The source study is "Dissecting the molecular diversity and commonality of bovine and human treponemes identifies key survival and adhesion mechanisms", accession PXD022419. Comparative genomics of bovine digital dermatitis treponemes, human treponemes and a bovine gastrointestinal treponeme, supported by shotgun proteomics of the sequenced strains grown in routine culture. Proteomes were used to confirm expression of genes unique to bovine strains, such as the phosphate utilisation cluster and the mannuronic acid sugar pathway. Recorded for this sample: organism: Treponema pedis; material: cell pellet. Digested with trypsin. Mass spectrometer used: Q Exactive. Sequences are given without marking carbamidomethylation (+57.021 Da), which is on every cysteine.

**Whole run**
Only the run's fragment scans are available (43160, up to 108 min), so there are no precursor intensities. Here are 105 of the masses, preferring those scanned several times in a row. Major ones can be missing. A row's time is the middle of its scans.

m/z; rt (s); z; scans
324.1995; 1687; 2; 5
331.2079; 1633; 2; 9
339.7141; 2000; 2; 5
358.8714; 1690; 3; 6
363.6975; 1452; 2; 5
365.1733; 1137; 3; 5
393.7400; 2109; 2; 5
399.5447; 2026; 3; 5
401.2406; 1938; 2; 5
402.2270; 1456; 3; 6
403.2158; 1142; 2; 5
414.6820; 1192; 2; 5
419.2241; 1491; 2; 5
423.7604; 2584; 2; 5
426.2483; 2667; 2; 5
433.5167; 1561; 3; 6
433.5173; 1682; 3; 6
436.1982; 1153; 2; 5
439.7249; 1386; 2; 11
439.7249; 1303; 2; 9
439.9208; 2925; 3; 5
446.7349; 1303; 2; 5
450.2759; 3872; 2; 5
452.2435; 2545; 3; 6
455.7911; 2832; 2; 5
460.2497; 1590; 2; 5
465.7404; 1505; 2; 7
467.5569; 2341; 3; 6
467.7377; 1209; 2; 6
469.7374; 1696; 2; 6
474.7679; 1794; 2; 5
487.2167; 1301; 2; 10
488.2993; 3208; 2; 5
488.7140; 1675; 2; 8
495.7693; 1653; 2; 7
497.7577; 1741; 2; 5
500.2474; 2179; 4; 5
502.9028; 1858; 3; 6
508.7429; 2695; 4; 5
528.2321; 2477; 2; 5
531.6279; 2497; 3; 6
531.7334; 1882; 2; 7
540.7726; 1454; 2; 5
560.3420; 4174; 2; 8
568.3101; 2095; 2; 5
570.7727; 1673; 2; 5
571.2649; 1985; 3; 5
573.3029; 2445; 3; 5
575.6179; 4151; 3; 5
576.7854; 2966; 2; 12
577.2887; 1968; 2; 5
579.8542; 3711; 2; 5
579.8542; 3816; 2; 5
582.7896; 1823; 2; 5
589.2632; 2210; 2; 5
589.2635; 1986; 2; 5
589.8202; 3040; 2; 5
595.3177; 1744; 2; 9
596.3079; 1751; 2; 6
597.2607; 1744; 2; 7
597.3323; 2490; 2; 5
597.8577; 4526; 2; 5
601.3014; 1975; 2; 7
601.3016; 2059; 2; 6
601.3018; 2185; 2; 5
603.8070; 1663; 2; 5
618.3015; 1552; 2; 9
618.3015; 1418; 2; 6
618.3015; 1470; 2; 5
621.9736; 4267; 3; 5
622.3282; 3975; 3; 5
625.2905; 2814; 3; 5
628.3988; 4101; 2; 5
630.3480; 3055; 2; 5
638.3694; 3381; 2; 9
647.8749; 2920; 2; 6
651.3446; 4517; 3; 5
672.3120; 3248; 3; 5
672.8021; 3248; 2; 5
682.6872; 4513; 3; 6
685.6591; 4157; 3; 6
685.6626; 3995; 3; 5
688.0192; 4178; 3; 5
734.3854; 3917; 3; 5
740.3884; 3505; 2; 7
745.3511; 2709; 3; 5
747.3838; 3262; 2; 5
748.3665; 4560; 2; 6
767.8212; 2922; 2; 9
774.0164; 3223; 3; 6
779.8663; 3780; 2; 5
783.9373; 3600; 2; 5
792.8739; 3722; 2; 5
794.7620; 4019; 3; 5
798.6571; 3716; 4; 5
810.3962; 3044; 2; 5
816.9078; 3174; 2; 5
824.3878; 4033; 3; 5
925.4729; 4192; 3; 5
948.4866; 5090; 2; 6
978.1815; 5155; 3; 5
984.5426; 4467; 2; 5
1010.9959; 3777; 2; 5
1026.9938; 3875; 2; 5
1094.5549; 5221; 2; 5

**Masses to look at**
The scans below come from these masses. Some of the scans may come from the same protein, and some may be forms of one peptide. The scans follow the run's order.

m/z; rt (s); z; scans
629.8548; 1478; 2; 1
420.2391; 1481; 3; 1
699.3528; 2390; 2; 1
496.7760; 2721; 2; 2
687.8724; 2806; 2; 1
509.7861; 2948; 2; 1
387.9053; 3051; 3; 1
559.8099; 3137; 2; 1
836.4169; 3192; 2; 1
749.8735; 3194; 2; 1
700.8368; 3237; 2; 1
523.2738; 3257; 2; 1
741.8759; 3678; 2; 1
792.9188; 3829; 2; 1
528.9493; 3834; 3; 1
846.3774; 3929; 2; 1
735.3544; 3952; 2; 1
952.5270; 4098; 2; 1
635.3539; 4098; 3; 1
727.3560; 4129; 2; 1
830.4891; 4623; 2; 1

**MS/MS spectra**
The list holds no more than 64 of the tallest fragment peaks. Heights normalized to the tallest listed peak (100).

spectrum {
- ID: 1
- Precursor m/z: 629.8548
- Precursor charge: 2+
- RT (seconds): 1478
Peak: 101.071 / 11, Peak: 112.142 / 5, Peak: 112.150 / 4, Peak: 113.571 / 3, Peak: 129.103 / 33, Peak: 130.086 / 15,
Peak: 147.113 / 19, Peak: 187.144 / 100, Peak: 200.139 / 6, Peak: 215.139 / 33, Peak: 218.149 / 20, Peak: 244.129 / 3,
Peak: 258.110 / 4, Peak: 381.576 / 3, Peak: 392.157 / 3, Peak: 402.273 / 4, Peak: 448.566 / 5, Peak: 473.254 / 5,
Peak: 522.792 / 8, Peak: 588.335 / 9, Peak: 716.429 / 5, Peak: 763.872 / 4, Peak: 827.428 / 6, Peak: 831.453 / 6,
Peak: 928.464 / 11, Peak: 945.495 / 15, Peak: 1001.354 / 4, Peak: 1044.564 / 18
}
Annotation:
- y1, 147.113
- y2, 218.149
- y4, 402.273
- y6, 588.335
- y7, 716.429
- y8, 831.453
- y9, 945.495
- y9++, 473.254
- y10, 1044.564
- y10++, 522.792
- b2, 215.139
- b9, 928.464
- y1-H2O, 129.103
- y1-NH3, 130.086
- y2-H2O, 200.139
- a2, 187.144
- internal DK, 244.129
- internal GEA, 258.110
Best match: TIVNDKGEAIAK [0.99]
Protein: Outer membrane protein beta-barrel domain-containing protein (TPE_2783, S5ZXK8, Treponema pedis)

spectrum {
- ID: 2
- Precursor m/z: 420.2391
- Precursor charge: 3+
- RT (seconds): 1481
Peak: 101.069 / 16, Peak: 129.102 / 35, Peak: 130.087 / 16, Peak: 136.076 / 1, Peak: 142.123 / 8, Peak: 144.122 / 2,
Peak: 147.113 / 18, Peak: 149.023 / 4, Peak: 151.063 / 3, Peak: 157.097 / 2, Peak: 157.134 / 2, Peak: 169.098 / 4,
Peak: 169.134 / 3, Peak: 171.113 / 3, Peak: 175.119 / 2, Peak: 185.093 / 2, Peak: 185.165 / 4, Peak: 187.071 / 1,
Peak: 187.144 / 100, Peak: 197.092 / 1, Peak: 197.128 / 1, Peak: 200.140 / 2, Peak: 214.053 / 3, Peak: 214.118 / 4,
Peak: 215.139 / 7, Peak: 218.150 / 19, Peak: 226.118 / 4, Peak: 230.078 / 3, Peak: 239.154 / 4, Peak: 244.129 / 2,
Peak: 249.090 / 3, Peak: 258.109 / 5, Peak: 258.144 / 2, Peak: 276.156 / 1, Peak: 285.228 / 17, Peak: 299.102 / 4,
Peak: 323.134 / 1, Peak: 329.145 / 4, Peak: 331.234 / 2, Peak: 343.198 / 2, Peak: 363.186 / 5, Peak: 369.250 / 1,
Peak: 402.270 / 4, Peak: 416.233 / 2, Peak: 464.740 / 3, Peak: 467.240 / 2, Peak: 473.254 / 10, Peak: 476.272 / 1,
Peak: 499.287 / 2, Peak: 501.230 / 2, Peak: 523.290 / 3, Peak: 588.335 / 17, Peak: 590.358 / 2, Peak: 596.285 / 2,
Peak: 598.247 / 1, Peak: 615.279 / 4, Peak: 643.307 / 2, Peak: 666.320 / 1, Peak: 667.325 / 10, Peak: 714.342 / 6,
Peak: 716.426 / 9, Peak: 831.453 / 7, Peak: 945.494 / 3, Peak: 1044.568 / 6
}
Same neutral mass as scan 1, in a different charge state and at about the same time. Shared peaks include scan 1's y2, y4, y6, y7, y8, y9, y9++ and y10.
Annotation:
- y1, 147.113
- y2, 218.150
- y3, 331.234
- y4, 402.270
- y6, 588.335
- y7, 716.426
- y8, 831.453
- y8++, 416.233
- y9, 945.494
- y9++, 473.254
- y10, 1044.568
- b2, 215.139
- b9++, 464.740
- y1-H2O, 129.102
- y1-NH3, 130.087
- y2-H2O, 200.140
- b2-H2O, 197.128
- a2, 187.144
- internal GE, 187.071
- internal VN, 214.118
- internal ND, 230.078
- internal DK, 244.129
- internal GEA, 258.109
- internal VND, 329.145
Best match: TIVNDKGEAIAK [0.99]
Protein: Outer membrane protein beta-barrel domain-containing protein (TPE_2783, S5ZXK8, Treponema pedis)

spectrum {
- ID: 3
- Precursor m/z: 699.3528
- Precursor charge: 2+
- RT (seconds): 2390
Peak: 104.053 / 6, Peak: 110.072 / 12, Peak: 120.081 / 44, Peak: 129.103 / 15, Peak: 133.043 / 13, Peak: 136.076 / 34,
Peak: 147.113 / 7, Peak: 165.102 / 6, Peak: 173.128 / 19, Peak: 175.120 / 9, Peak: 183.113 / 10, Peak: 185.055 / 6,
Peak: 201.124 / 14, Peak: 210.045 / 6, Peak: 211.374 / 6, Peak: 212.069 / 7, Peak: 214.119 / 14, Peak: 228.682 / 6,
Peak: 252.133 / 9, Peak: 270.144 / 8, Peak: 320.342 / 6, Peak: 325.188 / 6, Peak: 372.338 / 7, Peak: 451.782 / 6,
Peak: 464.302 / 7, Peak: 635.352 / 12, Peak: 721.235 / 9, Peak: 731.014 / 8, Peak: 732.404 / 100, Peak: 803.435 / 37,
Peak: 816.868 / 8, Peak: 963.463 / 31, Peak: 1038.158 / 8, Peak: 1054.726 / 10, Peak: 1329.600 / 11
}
Annotation:
- y1, 175.120
- y5, 635.352
- y6, 732.404
- y7, 803.435
- y8, 963.463
- b2, 201.124
- b2-H2O, 183.113
- b3-H2O, 270.144
- a2, 173.128
- Imm-F, 120.081
- Imm-C(cam), 133.043
- Imm-Y, 136.076
Best match: VTSFCAPPTVYR [0.90]
Protein: AMP-binding protein (TPE_0985, S6A3E1, Treponema pedis)

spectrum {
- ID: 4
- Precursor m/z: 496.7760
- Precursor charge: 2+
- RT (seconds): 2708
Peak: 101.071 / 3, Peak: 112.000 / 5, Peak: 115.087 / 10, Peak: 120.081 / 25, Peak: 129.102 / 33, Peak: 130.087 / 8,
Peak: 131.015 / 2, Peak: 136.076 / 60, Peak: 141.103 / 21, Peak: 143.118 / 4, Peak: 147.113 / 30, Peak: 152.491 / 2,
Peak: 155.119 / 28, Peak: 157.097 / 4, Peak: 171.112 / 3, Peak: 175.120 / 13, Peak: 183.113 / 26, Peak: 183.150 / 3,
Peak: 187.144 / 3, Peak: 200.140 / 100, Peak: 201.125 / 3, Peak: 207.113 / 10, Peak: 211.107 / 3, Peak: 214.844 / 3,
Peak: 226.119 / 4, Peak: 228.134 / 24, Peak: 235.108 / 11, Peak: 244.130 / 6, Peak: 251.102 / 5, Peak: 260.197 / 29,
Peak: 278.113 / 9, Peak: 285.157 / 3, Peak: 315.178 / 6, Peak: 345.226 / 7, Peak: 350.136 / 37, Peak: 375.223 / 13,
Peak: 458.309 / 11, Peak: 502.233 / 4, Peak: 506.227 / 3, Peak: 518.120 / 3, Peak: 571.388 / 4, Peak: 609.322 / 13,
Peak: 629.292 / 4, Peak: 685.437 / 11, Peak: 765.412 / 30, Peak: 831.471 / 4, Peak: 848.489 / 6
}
Annotation:
- y1, 147.113
- y2, 260.197
- y3, 375.223
- y5, 609.322
- y7, 765.412
- b2, 228.134
- b3, 285.157
- y1-H2O, 129.102
- y1-NH3, 130.087
- b2-NH3, 211.107
- a2, 200.140
- internal IG-CO, 143.118
- internal GV, 157.097
- internal IG, 171.112
- internal SF-CO, 207.113
- internal GVS-H2O, 226.119
- internal SF, 235.108
- internal GVS, 244.130
- internal SFD, 350.136
- Imm-F, 120.081
Best match: NIGVSFDIK [0.99]
Protein: Outer membrane protein beta-barrel domain-containing protein (TPE_2783, S5ZXK8, Treponema pedis)

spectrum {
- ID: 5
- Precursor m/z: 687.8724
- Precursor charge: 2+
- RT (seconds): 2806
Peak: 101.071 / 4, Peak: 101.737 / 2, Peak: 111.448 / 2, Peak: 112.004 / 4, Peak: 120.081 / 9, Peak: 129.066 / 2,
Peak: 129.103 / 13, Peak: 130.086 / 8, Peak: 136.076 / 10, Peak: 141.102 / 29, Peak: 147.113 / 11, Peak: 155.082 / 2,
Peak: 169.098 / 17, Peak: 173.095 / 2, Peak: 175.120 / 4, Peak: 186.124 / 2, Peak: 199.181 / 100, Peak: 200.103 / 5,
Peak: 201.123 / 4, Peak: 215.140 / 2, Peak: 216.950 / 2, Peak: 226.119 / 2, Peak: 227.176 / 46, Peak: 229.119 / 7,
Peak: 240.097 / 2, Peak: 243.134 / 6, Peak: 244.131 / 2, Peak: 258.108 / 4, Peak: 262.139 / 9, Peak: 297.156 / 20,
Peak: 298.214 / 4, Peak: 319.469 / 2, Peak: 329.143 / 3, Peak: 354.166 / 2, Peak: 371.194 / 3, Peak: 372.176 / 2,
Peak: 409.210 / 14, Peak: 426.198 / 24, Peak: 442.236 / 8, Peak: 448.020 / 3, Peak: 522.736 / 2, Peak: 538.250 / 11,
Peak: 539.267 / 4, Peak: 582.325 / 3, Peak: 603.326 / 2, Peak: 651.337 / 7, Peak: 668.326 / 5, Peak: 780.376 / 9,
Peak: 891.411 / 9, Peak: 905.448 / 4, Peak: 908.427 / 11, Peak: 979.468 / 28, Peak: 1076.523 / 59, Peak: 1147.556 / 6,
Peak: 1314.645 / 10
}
Annotation:
- y1, 147.113
- y2, 262.139
- y3, 409.210
- y4, 538.250
- y5, 651.337
- y6, 780.376
- y7, 908.427
- y8, 979.468
- y9, 1076.523
- y10, 1147.556
- b2, 227.176
- b3, 298.214
- y1-H2O, 129.103
- y1-NH3, 130.086
- y2-H2O, 244.131
- y7-NH3, 891.411
- a2, 199.181
- internal AP-CO, 141.102
- internal AP, 169.098
- internal AQ, 200.103
- internal EI-CO, 215.140
- internal QE-H2O, 240.097
- internal EI, 243.134
- internal QE, 258.108
- internal PAQ, 297.156
- internal AQE, 329.143
- internal EIE-H2O, 354.166
- internal QEI, 371.194
- internal EIE, 372.176
- internal PAQE, 426.198
- internal PAQEIE, 668.326
- Imm-Q, 101.071
- Imm-F, 120.081
Best match: LIAPAQEIEFDK with an M+1 precursor [0.99]
Protein: Transcriptional regulator MraZ (mraZ, S6A8X7, Treponema pedis)

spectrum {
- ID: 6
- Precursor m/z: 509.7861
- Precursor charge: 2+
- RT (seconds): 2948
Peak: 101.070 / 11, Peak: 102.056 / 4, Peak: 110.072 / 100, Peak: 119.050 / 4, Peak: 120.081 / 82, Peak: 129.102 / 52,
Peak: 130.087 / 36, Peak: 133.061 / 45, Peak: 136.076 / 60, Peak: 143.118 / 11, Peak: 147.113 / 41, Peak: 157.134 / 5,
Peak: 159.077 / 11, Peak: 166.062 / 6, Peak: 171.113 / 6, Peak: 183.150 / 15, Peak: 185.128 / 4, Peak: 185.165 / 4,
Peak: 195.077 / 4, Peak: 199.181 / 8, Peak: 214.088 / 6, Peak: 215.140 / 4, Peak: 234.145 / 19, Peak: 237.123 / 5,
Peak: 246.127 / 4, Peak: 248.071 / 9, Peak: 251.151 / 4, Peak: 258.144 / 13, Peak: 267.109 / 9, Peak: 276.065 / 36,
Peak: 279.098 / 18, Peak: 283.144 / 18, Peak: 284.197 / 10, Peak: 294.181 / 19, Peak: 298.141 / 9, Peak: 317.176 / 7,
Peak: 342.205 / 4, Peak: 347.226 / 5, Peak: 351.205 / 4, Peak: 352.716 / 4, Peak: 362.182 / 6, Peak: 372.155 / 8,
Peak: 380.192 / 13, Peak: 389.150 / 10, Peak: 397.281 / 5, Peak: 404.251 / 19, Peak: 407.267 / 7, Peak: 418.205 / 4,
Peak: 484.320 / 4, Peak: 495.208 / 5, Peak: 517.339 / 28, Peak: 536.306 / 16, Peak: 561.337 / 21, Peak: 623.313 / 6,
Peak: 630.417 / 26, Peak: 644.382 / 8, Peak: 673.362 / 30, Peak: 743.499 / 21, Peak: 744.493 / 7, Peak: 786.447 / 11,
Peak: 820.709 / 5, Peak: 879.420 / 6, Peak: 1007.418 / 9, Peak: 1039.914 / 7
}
Annotation:
- y1, 147.113
- y2, 234.145
- y3, 347.226
- y4, 404.251
- y5, 517.339
- y6, 630.417
- y7, 743.499
- b2, 276.065
- b3, 389.150
- y1-H2O, 129.102
- y1-NH3, 130.087
- a2, 248.071
- internal GLS, 258.144
- internal ILG, 284.197
- internal IILG, 397.281
Best match: DCIILGLSK [0.99]
Protein: Transcriptional regulator MraZ (mraZ, S6A8X7, Treponema pedis)

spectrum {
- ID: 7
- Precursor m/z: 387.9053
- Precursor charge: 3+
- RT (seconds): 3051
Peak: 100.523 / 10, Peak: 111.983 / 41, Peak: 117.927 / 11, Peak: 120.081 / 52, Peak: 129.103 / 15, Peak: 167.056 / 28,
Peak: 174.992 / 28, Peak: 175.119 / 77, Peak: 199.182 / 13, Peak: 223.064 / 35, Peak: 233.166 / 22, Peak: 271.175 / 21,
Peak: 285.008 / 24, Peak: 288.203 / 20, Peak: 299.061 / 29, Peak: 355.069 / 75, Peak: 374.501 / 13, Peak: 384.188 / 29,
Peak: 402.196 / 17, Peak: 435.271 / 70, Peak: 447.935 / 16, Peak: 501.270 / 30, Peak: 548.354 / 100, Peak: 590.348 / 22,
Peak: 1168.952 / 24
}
Annotation:
- y1, 175.119
- y2, 288.203
- y3, 435.271
- y4, 548.354
- b4, 402.196
- b5, 501.270
- y2-NH3, 271.175
- b4-H2O, 384.188
- Imm-F, 120.081
Best match: KGDTVLLFLR [0.99]
Protein: AMP-binding protein (TPE_0985, S6A3E1, Treponema pedis)

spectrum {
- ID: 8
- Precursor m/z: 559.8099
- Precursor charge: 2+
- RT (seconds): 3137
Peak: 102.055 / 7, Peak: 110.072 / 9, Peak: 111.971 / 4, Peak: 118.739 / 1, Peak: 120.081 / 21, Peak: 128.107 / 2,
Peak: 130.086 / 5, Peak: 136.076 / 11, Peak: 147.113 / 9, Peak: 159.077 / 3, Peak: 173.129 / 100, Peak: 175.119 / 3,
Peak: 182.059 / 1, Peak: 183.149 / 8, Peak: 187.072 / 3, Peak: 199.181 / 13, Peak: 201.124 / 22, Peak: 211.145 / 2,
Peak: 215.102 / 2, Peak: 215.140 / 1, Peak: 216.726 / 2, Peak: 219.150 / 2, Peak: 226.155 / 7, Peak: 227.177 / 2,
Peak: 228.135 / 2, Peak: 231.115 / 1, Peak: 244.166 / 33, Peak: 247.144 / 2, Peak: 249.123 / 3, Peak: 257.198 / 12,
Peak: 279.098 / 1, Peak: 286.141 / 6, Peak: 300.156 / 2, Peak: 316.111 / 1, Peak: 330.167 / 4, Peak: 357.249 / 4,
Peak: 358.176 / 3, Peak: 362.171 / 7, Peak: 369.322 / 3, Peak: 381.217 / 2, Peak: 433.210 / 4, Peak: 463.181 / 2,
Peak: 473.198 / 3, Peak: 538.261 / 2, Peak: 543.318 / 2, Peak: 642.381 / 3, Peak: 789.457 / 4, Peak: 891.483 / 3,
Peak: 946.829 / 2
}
Annotation:
- y1, 147.113
- y2, 244.166
- y3, 357.249
- y5, 543.318
- y6, 642.381
- y7, 789.457
- b2, 201.124
- b3, 330.167
- y1-NH3, 130.086
- y2-H2O, 226.155
- a2, 173.129
- internal DA-CO, 159.077
- internal LP-CO, 183.149
- internal DA, 187.072
- internal LP, 211.145
- internal VD, 215.102
- internal FV-CO, 219.150
- internal FV, 247.144
- internal VDA, 286.141
- internal DAL, 300.156
- internal FVD, 362.171
- internal FVDA, 433.210
- Imm-E, 102.055
- Imm-F, 120.081
Best match: SLEFVDALPK [0.99]
Protein: AMP-binding protein (TPE_0985, S6A3E1, Treponema pedis)

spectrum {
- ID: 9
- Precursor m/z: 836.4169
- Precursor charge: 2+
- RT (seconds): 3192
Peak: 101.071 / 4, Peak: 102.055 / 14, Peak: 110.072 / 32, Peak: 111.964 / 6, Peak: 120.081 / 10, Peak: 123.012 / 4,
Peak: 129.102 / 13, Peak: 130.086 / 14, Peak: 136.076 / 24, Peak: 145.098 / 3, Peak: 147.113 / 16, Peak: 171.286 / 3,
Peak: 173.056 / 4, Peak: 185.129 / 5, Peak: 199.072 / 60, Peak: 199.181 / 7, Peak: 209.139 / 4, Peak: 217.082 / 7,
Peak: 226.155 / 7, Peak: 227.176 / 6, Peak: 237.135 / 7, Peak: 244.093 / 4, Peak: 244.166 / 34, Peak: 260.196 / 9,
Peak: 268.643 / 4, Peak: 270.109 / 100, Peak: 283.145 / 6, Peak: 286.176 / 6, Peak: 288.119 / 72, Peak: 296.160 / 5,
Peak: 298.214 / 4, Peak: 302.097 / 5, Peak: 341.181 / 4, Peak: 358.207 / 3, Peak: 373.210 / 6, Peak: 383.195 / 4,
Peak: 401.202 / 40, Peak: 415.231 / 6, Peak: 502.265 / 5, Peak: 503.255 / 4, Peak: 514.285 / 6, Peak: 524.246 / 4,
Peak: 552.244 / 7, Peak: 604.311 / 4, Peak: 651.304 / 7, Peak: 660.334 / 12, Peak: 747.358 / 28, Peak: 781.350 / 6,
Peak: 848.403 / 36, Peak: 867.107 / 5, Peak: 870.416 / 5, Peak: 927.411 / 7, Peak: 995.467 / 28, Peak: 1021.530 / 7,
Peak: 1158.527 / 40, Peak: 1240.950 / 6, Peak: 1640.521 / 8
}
Annotation:
- y1, 147.113
- y2, 244.166
- y3, 358.207
- y4, 415.231
- y5, 502.265
- y7, 660.334
- y8, 747.358
- y9, 848.403
- y10, 995.467
- y11, 1158.527
- b2, 217.082
- b3, 288.119
- b4, 401.202
- b5, 514.285
- y1-H2O, 129.102
- y1-NH3, 130.086
- y2-H2O, 226.155
- y3-NH3, 341.181
- b2-H2O, 199.072
- b3-H2O, 270.109
- b4-H2O, 383.195
- a4, 373.210
- internal AL, 185.129
- internal LL-CO, 199.181
- internal LL, 227.176
- internal TAL, 286.176
- internal ALL, 298.214
- Imm-F, 120.081
- Imm-Y, 136.076
Best match: DTALLYFTSGTSGNPK [0.99]
Protein: AMP-binding protein (TPE_0985, S6A3E1, Treponema pedis)

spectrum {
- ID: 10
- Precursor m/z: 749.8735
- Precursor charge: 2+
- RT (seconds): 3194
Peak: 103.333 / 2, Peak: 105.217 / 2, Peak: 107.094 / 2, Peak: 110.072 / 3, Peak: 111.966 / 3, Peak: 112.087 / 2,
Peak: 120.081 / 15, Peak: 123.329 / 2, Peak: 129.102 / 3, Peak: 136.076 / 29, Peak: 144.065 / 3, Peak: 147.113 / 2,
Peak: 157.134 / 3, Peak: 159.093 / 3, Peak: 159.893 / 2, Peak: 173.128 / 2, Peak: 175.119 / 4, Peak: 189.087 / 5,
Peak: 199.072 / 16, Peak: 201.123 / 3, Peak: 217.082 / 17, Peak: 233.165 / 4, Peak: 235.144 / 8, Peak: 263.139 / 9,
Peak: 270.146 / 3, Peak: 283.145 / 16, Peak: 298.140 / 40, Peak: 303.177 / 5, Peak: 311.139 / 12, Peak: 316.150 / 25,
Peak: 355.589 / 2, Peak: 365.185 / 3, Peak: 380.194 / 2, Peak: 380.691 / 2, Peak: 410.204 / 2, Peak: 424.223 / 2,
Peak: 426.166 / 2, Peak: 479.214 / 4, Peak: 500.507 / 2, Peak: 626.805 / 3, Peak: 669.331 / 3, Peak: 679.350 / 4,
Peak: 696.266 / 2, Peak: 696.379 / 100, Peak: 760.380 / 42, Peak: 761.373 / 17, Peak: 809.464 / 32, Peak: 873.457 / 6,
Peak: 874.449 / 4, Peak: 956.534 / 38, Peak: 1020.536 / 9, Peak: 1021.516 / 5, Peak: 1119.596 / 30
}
Annotation:
- y1, 175.119
- y2, 303.177
- y6, 760.380
- y6++, 380.691
- y7, 873.457
- y8, 1020.536
- b2, 217.082
- b3, 316.150
- b4, 479.214
- y6-CH4SO, 696.379
- y7-CH4SO, 809.464
- y8-CH4SO, 956.534
- y9-CH4SO, 1119.596
- b2-H2O, 199.072
- b3-H2O, 298.140
- a2, 189.087
- internal YFL, 424.223
- Imm-R-NH3, 112.087
- Imm-F, 120.081
- Imm-Y, 136.076
Best match: DTVYFLPVM(+15.99)NQR [0.99]
Protein: Outer membrane protein beta-barrel domain-containing protein (TPE_2783, S5ZXK8, Treponema pedis)

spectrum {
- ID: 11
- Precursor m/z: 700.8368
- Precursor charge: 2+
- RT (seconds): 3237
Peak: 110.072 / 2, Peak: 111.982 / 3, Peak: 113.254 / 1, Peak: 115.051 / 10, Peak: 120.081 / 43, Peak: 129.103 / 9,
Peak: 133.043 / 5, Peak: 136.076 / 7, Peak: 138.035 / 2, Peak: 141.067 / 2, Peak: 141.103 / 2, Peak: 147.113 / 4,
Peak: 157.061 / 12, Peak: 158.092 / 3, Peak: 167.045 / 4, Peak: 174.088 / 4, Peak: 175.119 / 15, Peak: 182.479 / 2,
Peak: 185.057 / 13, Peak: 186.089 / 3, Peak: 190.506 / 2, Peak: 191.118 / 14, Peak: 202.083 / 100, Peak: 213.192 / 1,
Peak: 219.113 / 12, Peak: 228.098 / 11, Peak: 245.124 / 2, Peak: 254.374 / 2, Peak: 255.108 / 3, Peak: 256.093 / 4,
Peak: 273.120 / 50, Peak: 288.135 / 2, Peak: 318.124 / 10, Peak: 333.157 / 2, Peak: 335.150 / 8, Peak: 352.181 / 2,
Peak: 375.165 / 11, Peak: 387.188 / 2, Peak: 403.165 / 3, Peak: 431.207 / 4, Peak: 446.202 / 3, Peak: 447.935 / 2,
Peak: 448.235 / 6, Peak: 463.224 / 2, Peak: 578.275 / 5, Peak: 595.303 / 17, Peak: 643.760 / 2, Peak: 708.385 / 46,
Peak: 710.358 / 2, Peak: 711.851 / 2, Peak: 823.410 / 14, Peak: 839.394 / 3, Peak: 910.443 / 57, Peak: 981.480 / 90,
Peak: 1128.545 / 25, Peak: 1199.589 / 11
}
Annotation:
- y1, 175.119
- y2, 335.150
- y3, 448.235
- y4, 595.303
- y5, 708.385
- y6, 823.410
- y7, 910.443
- y8, 981.480
- y9, 1128.545
- y10, 1199.589
- b2, 202.083
- b3, 273.120
- y1-NH3, 158.092
- y2-NH3, 318.124
- y3-NH3, 431.207
- y4-NH3, 578.275
- b2-NH3, 185.057
- b3-H2O, 255.108
- b3-NH3, 256.093
- b4-NH3, 403.165
- a2, 174.088
- a3, 245.124
- internal NA, 186.089
- internal AF-CO, 191.118
- internal AF, 219.113
- internal NAF, 333.157
- internal ASDI, 387.188
- Imm-F, 120.081
- Imm-C(cam), 133.043
Best match: SNAFASDIFLCR [0.99]
Protein: Phosphocarrier protein HPr (ptsH, S5ZK18, Treponema pedis)

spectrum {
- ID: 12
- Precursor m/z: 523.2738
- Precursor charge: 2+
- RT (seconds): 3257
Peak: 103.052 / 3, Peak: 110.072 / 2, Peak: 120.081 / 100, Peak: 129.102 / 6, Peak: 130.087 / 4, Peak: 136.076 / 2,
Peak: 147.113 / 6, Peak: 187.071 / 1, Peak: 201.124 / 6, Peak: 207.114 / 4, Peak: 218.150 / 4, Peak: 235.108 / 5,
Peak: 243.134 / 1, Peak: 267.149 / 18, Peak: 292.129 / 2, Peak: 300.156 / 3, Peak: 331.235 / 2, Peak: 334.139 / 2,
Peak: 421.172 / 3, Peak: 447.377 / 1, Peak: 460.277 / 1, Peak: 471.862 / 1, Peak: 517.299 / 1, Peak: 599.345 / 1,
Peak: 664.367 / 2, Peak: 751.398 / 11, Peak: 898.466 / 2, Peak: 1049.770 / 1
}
Annotation:
- y1, 147.113
- y2, 218.150
- y3, 331.235
- y4, 460.277
- y5, 517.299
- y6, 664.367
- y7, 751.398
- y8, 898.466
- y1-H2O, 129.102
- y1-NH3, 130.087
- y2-NH3, 201.124
- a2, 267.149
- internal GE, 187.071
- internal FS-CO, 207.114
- internal FS, 235.108
- internal EL, 243.134
- internal SFG, 292.129
- internal GEL, 300.156
- internal FGE, 334.139
- internal SFGE, 421.172
- Imm-F, 120.081
Best match: FFSFGELAK [0.99]
Protein: AMP-binding protein (TPE_0985, S6A3E1, Treponema pedis)

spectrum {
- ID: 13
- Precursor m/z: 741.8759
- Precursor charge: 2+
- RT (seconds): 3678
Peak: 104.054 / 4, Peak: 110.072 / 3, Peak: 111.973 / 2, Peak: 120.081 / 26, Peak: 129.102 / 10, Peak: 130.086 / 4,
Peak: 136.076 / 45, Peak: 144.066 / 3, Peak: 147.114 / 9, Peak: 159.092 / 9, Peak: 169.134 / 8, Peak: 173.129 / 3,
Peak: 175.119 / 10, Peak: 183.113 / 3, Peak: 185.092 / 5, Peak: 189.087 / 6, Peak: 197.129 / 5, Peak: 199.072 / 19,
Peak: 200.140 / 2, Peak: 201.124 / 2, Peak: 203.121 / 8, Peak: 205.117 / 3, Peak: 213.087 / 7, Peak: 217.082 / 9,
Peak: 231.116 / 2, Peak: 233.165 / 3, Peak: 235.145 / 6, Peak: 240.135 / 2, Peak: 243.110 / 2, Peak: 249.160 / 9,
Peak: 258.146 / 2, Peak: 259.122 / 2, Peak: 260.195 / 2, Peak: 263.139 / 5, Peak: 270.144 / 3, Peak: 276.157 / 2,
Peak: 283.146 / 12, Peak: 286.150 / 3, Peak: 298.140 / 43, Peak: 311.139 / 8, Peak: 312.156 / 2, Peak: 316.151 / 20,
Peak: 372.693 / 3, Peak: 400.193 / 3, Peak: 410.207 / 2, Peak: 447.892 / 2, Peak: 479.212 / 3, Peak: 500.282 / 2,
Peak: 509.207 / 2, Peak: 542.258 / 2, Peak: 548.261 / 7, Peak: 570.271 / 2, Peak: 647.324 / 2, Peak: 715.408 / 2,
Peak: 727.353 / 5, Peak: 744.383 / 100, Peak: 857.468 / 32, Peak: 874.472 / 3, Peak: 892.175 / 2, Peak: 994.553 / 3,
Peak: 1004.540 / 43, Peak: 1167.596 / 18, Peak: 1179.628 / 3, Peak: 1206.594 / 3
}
Relative to scan 10, the neutral mass is about 16.00 Da lighter. Shared peaks include that scan's b2, b3, b4 and y1. Shifted by that mass, divided by the ion's charge: scan 10's y6 to 744.383, y6++ to 372.693, y7 to 857.468, y8 to 1004.540.
Annotation:
- y1, 175.119
- y4, 548.261
- y5, 647.324
- y6, 744.383
- y6++, 372.693
- y7, 857.468
- y8, 1004.540
- y9, 1167.596
- b2, 217.082
- b3, 316.151
- b4, 479.212
- y2-NH3, 286.150
- y3-NH3, 400.193
- y6-NH3, 727.353
- b2-H2O, 199.072
- b3-H2O, 298.140
- a2, 189.087
- internal PV-CO, 169.134
- internal TV-CO, 173.129
- internal TV-H2O, 183.113
- internal PV, 197.129
- internal TV, 201.124
- internal VM-CO, 203.121
- internal VM, 231.116
- internal VY-CO, 235.145
- internal NQ, 243.110
- internal VY, 263.139
- internal YF-CO, 283.146
- internal YF, 311.139
- internal VYF, 410.207
- internal PVMNQ, 570.271
- Imm-M, 104.054
- Imm-F, 120.081
- Imm-Y, 136.076
Best match: DTVYFLPVMNQR [0.99]
Protein: Outer membrane protein beta-barrel domain-containing protein (TPE_2783, S5ZXK8, Treponema pedis)

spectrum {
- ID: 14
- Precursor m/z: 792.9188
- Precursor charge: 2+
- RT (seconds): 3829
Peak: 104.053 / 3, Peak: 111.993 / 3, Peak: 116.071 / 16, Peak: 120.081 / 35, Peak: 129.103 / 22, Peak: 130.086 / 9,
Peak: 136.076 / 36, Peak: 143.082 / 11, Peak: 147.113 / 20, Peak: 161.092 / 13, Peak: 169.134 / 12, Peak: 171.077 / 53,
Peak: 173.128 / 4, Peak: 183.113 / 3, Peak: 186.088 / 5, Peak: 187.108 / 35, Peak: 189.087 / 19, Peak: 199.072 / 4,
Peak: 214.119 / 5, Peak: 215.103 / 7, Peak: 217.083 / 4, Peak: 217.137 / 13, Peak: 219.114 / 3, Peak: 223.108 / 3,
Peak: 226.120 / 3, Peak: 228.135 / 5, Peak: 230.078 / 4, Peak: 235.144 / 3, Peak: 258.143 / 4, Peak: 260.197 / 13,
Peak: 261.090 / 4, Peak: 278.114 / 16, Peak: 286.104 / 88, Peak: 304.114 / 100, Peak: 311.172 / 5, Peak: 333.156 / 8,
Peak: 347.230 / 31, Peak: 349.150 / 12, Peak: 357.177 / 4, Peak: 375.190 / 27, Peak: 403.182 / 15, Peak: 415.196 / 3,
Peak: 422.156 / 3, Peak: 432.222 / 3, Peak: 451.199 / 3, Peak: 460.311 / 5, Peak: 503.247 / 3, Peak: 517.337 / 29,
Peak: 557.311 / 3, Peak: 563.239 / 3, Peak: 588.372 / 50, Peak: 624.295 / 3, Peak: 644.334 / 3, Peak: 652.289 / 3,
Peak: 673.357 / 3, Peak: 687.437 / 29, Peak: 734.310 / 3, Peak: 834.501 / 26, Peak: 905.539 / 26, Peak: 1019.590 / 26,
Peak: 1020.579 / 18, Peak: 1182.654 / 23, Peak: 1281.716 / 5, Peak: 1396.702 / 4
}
Annotation:
- y1, 147.113
- y2, 260.197
- y3, 347.230
- y4, 460.311
- y5, 517.337
- y6, 588.372
- y7, 687.437
- y8, 834.501
- y9, 905.539
- y10, 1019.590
- y11, 1182.654
- y12, 1281.716
- b2, 189.087
- b3, 304.114
- b4, 403.182
- y1-H2O, 129.103
- y1-NH3, 130.086
- b2-H2O, 171.077
- b3-H2O, 286.104
- b7-NH3, 734.310
- a2, 161.092
- a4, 375.190
- internal NA, 186.088
- internal DV-CO, 187.108
- internal TD-H2O, 199.072
- internal DV, 215.103
- internal TD, 217.083
- internal AF, 219.114
- internal VAG, 228.135
- internal GLS, 258.143
- internal YN, 278.114
- internal NAF, 333.156
- internal YNA, 349.150
- internal NAFV, 432.222
- Imm-F, 120.081
- Imm-Y, 136.076
Best match: STDVYNAFVAGLSLK [0.99]
Protein: Outer membrane protein beta-barrel domain-containing protein (TPE_2783, S5ZXK8, Treponema pedis)

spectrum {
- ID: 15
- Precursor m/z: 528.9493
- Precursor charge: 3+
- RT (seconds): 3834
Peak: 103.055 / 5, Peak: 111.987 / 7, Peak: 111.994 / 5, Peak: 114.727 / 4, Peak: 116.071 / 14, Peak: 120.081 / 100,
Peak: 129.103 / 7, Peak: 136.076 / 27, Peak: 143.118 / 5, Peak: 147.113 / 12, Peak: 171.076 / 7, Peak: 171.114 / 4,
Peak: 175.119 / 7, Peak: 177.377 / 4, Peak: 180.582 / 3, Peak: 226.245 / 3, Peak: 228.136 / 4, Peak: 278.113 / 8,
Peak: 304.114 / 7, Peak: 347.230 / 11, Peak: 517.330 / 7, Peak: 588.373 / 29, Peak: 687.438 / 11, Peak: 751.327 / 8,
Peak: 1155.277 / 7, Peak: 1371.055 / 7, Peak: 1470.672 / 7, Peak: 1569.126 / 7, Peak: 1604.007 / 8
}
The same neutral mass as scan 14, in a different charge state and at about the same time. Shared peaks include scan 14's b3, y1, y3, y5, y6 and y7.
Annotation:
- y1, 147.113
- y3, 347.230
- y5, 517.330
- y6, 588.373
- y7, 687.438
- b3, 304.114
- b7, 751.327
- y1-H2O, 129.103
- b2-H2O, 171.076
- internal VA-CO, 143.118
- internal VA, 171.114
- internal VAG, 228.136
- internal YN, 278.113
- Imm-F, 120.081
- Imm-Y, 136.076
Best match: STDVYNAFVAGLSLK [0.99]
Protein: Outer membrane protein beta-barrel domain-containing protein (TPE_2783, S5ZXK8, Treponema pedis)

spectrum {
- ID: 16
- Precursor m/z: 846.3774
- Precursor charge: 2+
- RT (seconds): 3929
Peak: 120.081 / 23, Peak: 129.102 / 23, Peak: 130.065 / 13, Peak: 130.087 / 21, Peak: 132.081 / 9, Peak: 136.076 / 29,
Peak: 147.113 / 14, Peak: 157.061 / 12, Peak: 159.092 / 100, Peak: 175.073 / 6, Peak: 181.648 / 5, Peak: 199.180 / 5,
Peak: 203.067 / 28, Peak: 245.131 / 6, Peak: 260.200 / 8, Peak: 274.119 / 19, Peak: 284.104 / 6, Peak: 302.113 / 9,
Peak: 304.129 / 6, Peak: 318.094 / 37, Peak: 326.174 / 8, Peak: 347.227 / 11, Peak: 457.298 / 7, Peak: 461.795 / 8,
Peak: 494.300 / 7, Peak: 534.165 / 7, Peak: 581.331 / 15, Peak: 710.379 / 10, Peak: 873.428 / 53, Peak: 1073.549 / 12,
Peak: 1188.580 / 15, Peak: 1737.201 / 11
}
Annotation:
- y1, 147.113
- y2, 260.200
- y3, 347.227
- y4, 494.300
- y5, 581.331
- y6, 710.379
- y7, 873.428
- y9, 1073.549
- y10, 1188.580
- b2, 203.067
- b3, 318.094
- y1-H2O, 129.102
- y1-NH3, 130.087
- a2, 175.073
- internal DW-CO, 274.119
- internal DW, 302.113
- Imm-F, 120.081
- Imm-Y, 136.076
- Imm-W, 159.092
Best match: SDDWDTVYESFSLK [0.99]
Protein: AMP-binding protein (TPE_0985, S6A3E1, Treponema pedis)

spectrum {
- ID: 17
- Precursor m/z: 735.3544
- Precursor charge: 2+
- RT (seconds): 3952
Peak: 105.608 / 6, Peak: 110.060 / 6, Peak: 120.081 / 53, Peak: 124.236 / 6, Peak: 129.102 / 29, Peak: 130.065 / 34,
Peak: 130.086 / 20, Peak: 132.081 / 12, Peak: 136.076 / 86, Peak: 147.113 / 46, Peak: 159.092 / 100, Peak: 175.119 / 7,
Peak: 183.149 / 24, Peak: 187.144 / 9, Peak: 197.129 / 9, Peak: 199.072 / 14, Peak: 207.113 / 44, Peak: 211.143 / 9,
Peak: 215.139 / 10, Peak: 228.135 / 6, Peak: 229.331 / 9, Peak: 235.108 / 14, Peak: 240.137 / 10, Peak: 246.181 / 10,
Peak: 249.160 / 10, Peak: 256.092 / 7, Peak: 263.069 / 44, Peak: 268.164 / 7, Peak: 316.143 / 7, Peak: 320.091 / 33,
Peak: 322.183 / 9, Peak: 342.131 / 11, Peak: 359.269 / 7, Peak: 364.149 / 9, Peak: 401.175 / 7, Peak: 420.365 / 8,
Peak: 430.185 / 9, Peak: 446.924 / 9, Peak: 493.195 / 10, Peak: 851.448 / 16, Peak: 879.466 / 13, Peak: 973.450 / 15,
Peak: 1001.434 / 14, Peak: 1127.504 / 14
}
Annotation:
- y1, 147.113
- y2, 246.181
- y3, 359.269
- y7, 851.448
- b2, 263.069
- b3, 320.091
- y1-H2O, 129.102
- y1-NH3, 130.086
- b2-CH4SO, 199.072
- b3-CH4SO, 256.092
- internal SFE, 364.149
- internal SFEE, 493.195
- Imm-F, 120.081
- Imm-W, 159.092
Best match: M(+15.99)DGWISFEELVK [0.99]
Protein: AMP-binding protein (TPE_0985, S6A3E1, Treponema pedis)

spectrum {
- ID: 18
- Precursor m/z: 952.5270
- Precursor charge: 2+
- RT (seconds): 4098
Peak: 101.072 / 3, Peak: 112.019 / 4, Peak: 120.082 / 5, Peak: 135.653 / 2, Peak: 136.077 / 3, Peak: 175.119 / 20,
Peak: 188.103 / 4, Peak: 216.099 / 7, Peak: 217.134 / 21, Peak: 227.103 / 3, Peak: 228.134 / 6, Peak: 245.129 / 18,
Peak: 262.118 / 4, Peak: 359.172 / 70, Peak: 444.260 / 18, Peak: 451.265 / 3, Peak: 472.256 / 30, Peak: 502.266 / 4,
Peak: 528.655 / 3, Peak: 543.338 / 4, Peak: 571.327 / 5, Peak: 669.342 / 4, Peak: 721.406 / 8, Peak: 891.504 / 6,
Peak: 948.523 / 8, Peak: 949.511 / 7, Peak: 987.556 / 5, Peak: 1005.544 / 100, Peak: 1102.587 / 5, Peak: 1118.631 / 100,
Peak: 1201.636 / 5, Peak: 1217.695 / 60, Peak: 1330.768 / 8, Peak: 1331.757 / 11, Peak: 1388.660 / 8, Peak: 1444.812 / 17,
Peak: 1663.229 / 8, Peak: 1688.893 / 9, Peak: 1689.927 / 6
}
Annotation:
- y1, 175.119
- y3, 451.265
- y8, 891.504
- y9, 948.523
- y10, 1005.544
- y11, 1118.631
- y12, 1217.695
- y13, 1330.768
- y14, 1444.812
- b2, 216.099
- a2, 188.103
- internal PF-CO, 217.134
- internal NI, 228.134
- internal PF, 245.129
- internal FN, 262.118
- internal PFN, 359.172
- internal PFNI, 472.256
- Imm-F, 120.082
- Imm-Y, 136.077
Best match: NTPFNIVLGGGLGVNYIR [0.99]
Protein: Outer membrane protein beta-barrel domain-containing protein (TPE_2783, S5ZXK8, Treponema pedis)

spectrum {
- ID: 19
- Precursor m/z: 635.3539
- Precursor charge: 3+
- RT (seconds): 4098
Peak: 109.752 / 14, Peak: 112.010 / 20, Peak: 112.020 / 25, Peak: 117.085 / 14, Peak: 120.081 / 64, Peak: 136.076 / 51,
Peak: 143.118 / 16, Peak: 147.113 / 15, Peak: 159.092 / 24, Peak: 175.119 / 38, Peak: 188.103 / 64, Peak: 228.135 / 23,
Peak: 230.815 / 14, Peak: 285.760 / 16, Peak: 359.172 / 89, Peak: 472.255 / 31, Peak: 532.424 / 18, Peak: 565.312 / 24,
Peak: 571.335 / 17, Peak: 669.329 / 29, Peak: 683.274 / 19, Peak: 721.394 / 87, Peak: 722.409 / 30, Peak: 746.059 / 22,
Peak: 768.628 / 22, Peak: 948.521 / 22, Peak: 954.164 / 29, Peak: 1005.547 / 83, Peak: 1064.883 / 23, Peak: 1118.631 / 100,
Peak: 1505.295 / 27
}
Same neutral mass as scan 18, in a different charge state and at about the same time. Recurring here: scan 18's y1, y9, y10 and y11.
Annotation:
- y1, 175.119
- y4, 565.312
- y6, 721.394
- y9, 948.521
- y10, 1005.547
- y11, 1118.631
- b6-H2O, 669.329
- a2, 188.103
- internal NI, 228.135
- internal PFN, 359.172
- internal PFNI, 472.255
- Imm-F, 120.081
- Imm-Y, 136.076
Best match: NTPFNIVLGGGLGVNYIR [0.90]
Protein: Outer membrane protein beta-barrel domain-containing protein (TPE_2783, S5ZXK8, Treponema pedis)

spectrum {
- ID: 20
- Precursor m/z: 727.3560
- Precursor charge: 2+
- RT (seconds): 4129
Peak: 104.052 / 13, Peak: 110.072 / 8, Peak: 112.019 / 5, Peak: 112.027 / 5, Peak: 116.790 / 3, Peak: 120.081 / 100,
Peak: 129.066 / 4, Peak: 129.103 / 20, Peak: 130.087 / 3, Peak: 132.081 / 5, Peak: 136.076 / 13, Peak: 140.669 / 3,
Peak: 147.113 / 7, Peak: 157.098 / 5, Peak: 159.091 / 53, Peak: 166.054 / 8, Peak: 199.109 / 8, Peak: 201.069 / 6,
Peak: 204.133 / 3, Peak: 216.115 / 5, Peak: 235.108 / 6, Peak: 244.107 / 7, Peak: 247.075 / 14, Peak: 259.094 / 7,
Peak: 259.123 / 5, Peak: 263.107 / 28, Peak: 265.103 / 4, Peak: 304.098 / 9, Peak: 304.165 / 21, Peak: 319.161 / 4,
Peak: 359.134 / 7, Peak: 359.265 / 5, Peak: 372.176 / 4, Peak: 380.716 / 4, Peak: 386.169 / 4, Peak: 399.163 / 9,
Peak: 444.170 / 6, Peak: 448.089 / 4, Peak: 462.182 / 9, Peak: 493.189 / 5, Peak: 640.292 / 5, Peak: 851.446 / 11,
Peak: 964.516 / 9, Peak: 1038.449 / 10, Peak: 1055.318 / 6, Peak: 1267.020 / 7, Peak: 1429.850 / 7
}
Against scan 17, the neutral mass is about 16.00 Da lighter. The peaks in common include scan 17's y1, y3 and y7. Moved by the same mass: that scan's b2 to 247.075, b3 to 304.098.
Annotation:
- y1, 147.113
- y3, 359.265
- y7, 851.446
- y8, 964.516
- b2, 247.075
- b3, 304.098
- y1-H2O, 129.103
- y1-NH3, 130.087
- internal SF, 235.108
- internal GW, 244.107
- internal EE, 259.094
- internal DGW, 359.134
- internal EEL, 372.176
- internal SFEE, 493.189
- Imm-M, 104.052
- Imm-F, 120.081
- Imm-W, 159.091
Best match: MDGWISFEELVK [0.99]
Protein: AMP-binding protein (TPE_0985, S6A3E1, Treponema pedis)
Another precursor seems to contribute: GVFIPDWFSSDGK, 2+, precursor 727.85. Ions: b2 157.098, y2 204.133, b3 304.165, y3 319.161, y6 640.292, y9 1038.449

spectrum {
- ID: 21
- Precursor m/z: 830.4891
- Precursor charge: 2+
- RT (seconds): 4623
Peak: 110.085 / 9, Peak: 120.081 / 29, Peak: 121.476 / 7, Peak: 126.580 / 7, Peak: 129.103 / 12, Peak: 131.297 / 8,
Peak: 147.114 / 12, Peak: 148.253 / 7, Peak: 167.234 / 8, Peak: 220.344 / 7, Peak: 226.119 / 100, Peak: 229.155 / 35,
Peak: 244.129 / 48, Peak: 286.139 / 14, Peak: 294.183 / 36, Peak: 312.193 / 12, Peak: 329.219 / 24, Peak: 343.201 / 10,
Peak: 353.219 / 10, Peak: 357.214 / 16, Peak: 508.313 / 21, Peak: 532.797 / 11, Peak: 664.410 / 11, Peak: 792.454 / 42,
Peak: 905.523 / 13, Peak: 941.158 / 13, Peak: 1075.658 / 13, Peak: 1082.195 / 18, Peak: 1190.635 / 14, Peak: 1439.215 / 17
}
Annotation:
- y1, 147.114
- y2, 294.183
- y4, 508.313
- y6, 664.410
- y8, 792.454
- y11, 1075.658
- b3, 244.129
- b4, 357.214
- y1-H2O, 129.103
- b3-H2O, 226.119
- a4, 329.219
- internal IDG, 286.139
- Imm-F, 120.081
Best match: GSVIIDGLLGAGVTLFK [0.99]
Protein: Outer membrane protein beta-barrel domain-containing protein (TPE_2783, S5ZXK8, Treponema pedis)

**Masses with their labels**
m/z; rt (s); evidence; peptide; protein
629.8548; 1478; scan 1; TIVNDKGEAIAK; Outer membrane protein beta-barrel domain-containing protein (S5ZXK8)
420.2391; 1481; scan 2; TIVNDKGEAIAK; Outer membrane protein beta-barrel domain-containing protein (S5ZXK8)
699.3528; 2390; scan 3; VTSFCAPPTVYR; AMP-binding protein (S6A3E1)
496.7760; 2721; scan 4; NIGVSFDIK; Outer membrane protein beta-barrel domain-containing protein (S5ZXK8)
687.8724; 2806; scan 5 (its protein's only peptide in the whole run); LIAPAQEIEFDK with an M+1 precursor; mraZ (rests on one peptide)
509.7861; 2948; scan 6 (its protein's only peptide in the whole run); DCIILGLSK; mraZ (rests on one peptide)
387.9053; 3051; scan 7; KGDTVLLFLR; AMP-binding protein (S6A3E1)
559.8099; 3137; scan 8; SLEFVDALPK; AMP-binding protein (S6A3E1)
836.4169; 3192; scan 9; DTALLYFTSGTSGNPK; AMP-binding protein (S6A3E1)
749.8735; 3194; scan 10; DTVYFLPVM(+15.99)NQR; Outer membrane protein beta-barrel domain-containing protein (S5ZXK8)
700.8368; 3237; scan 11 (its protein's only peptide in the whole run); SNAFASDIFLCR; ptsH (rests on one peptide)
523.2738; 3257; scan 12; FFSFGELAK; AMP-binding protein (S6A3E1)
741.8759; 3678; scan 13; DTVYFLPVMNQR; Outer membrane protein beta-barrel domain-containing protein (S5ZXK8)
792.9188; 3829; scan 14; STDVYNAFVAGLSLK; Outer membrane protein beta-barrel domain-containing protein (S5ZXK8)
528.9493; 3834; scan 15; STDVYNAFVAGLSLK; Outer membrane protein beta-barrel domain-containing protein (S5ZXK8)
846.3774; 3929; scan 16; SDDWDTVYESFSLK; AMP-binding protein (S6A3E1)
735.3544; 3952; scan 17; M(+15.99)DGWISFEELVK; AMP-binding protein (S6A3E1)
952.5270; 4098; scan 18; NTPFNIVLGGGLGVNYIR; Outer membrane protein beta-barrel domain-containing protein (S5ZXK8)
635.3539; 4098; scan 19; NTPFNIVLGGGLGVNYIR; Outer membrane protein beta-barrel domain-containing protein (S5ZXK8)
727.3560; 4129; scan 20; MDGWISFEELVK; AMP-binding protein (S6A3E1)
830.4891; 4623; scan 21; GSVIIDGLLGAGVTLFK; Outer membrane protein beta-barrel domain-containing protein (S5ZXK8)

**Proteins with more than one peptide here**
- Scans 1, 2, 4, 10, 13, 14, 15, 18, 19 and 21: 6 peptides of Outer membrane protein beta-barrel domain-containing protein (TPE_2783, S5ZXK8, Treponema pedis). These scans cover residues 78-92, 131-165, 177-188 and 214-234 of its 280 residues.
- Scans 3, 7, 8, 9, 12, 16, 17 and 20: 7 peptides of AMP-binding protein (TPE_0985, S6A3E1, Treponema pedis). These scans cover residues 12-25, 60-68, 84-93, 168-179, 198-213, 289-300 and 525-534 of its 549 residues.
- Scans 5 and 6: 2 peptides of Transcriptional regulator MraZ (mraZ, S6A8X7, Treponema pedis). These scans cover residues 78-89 and 108-116 of its 149 residues.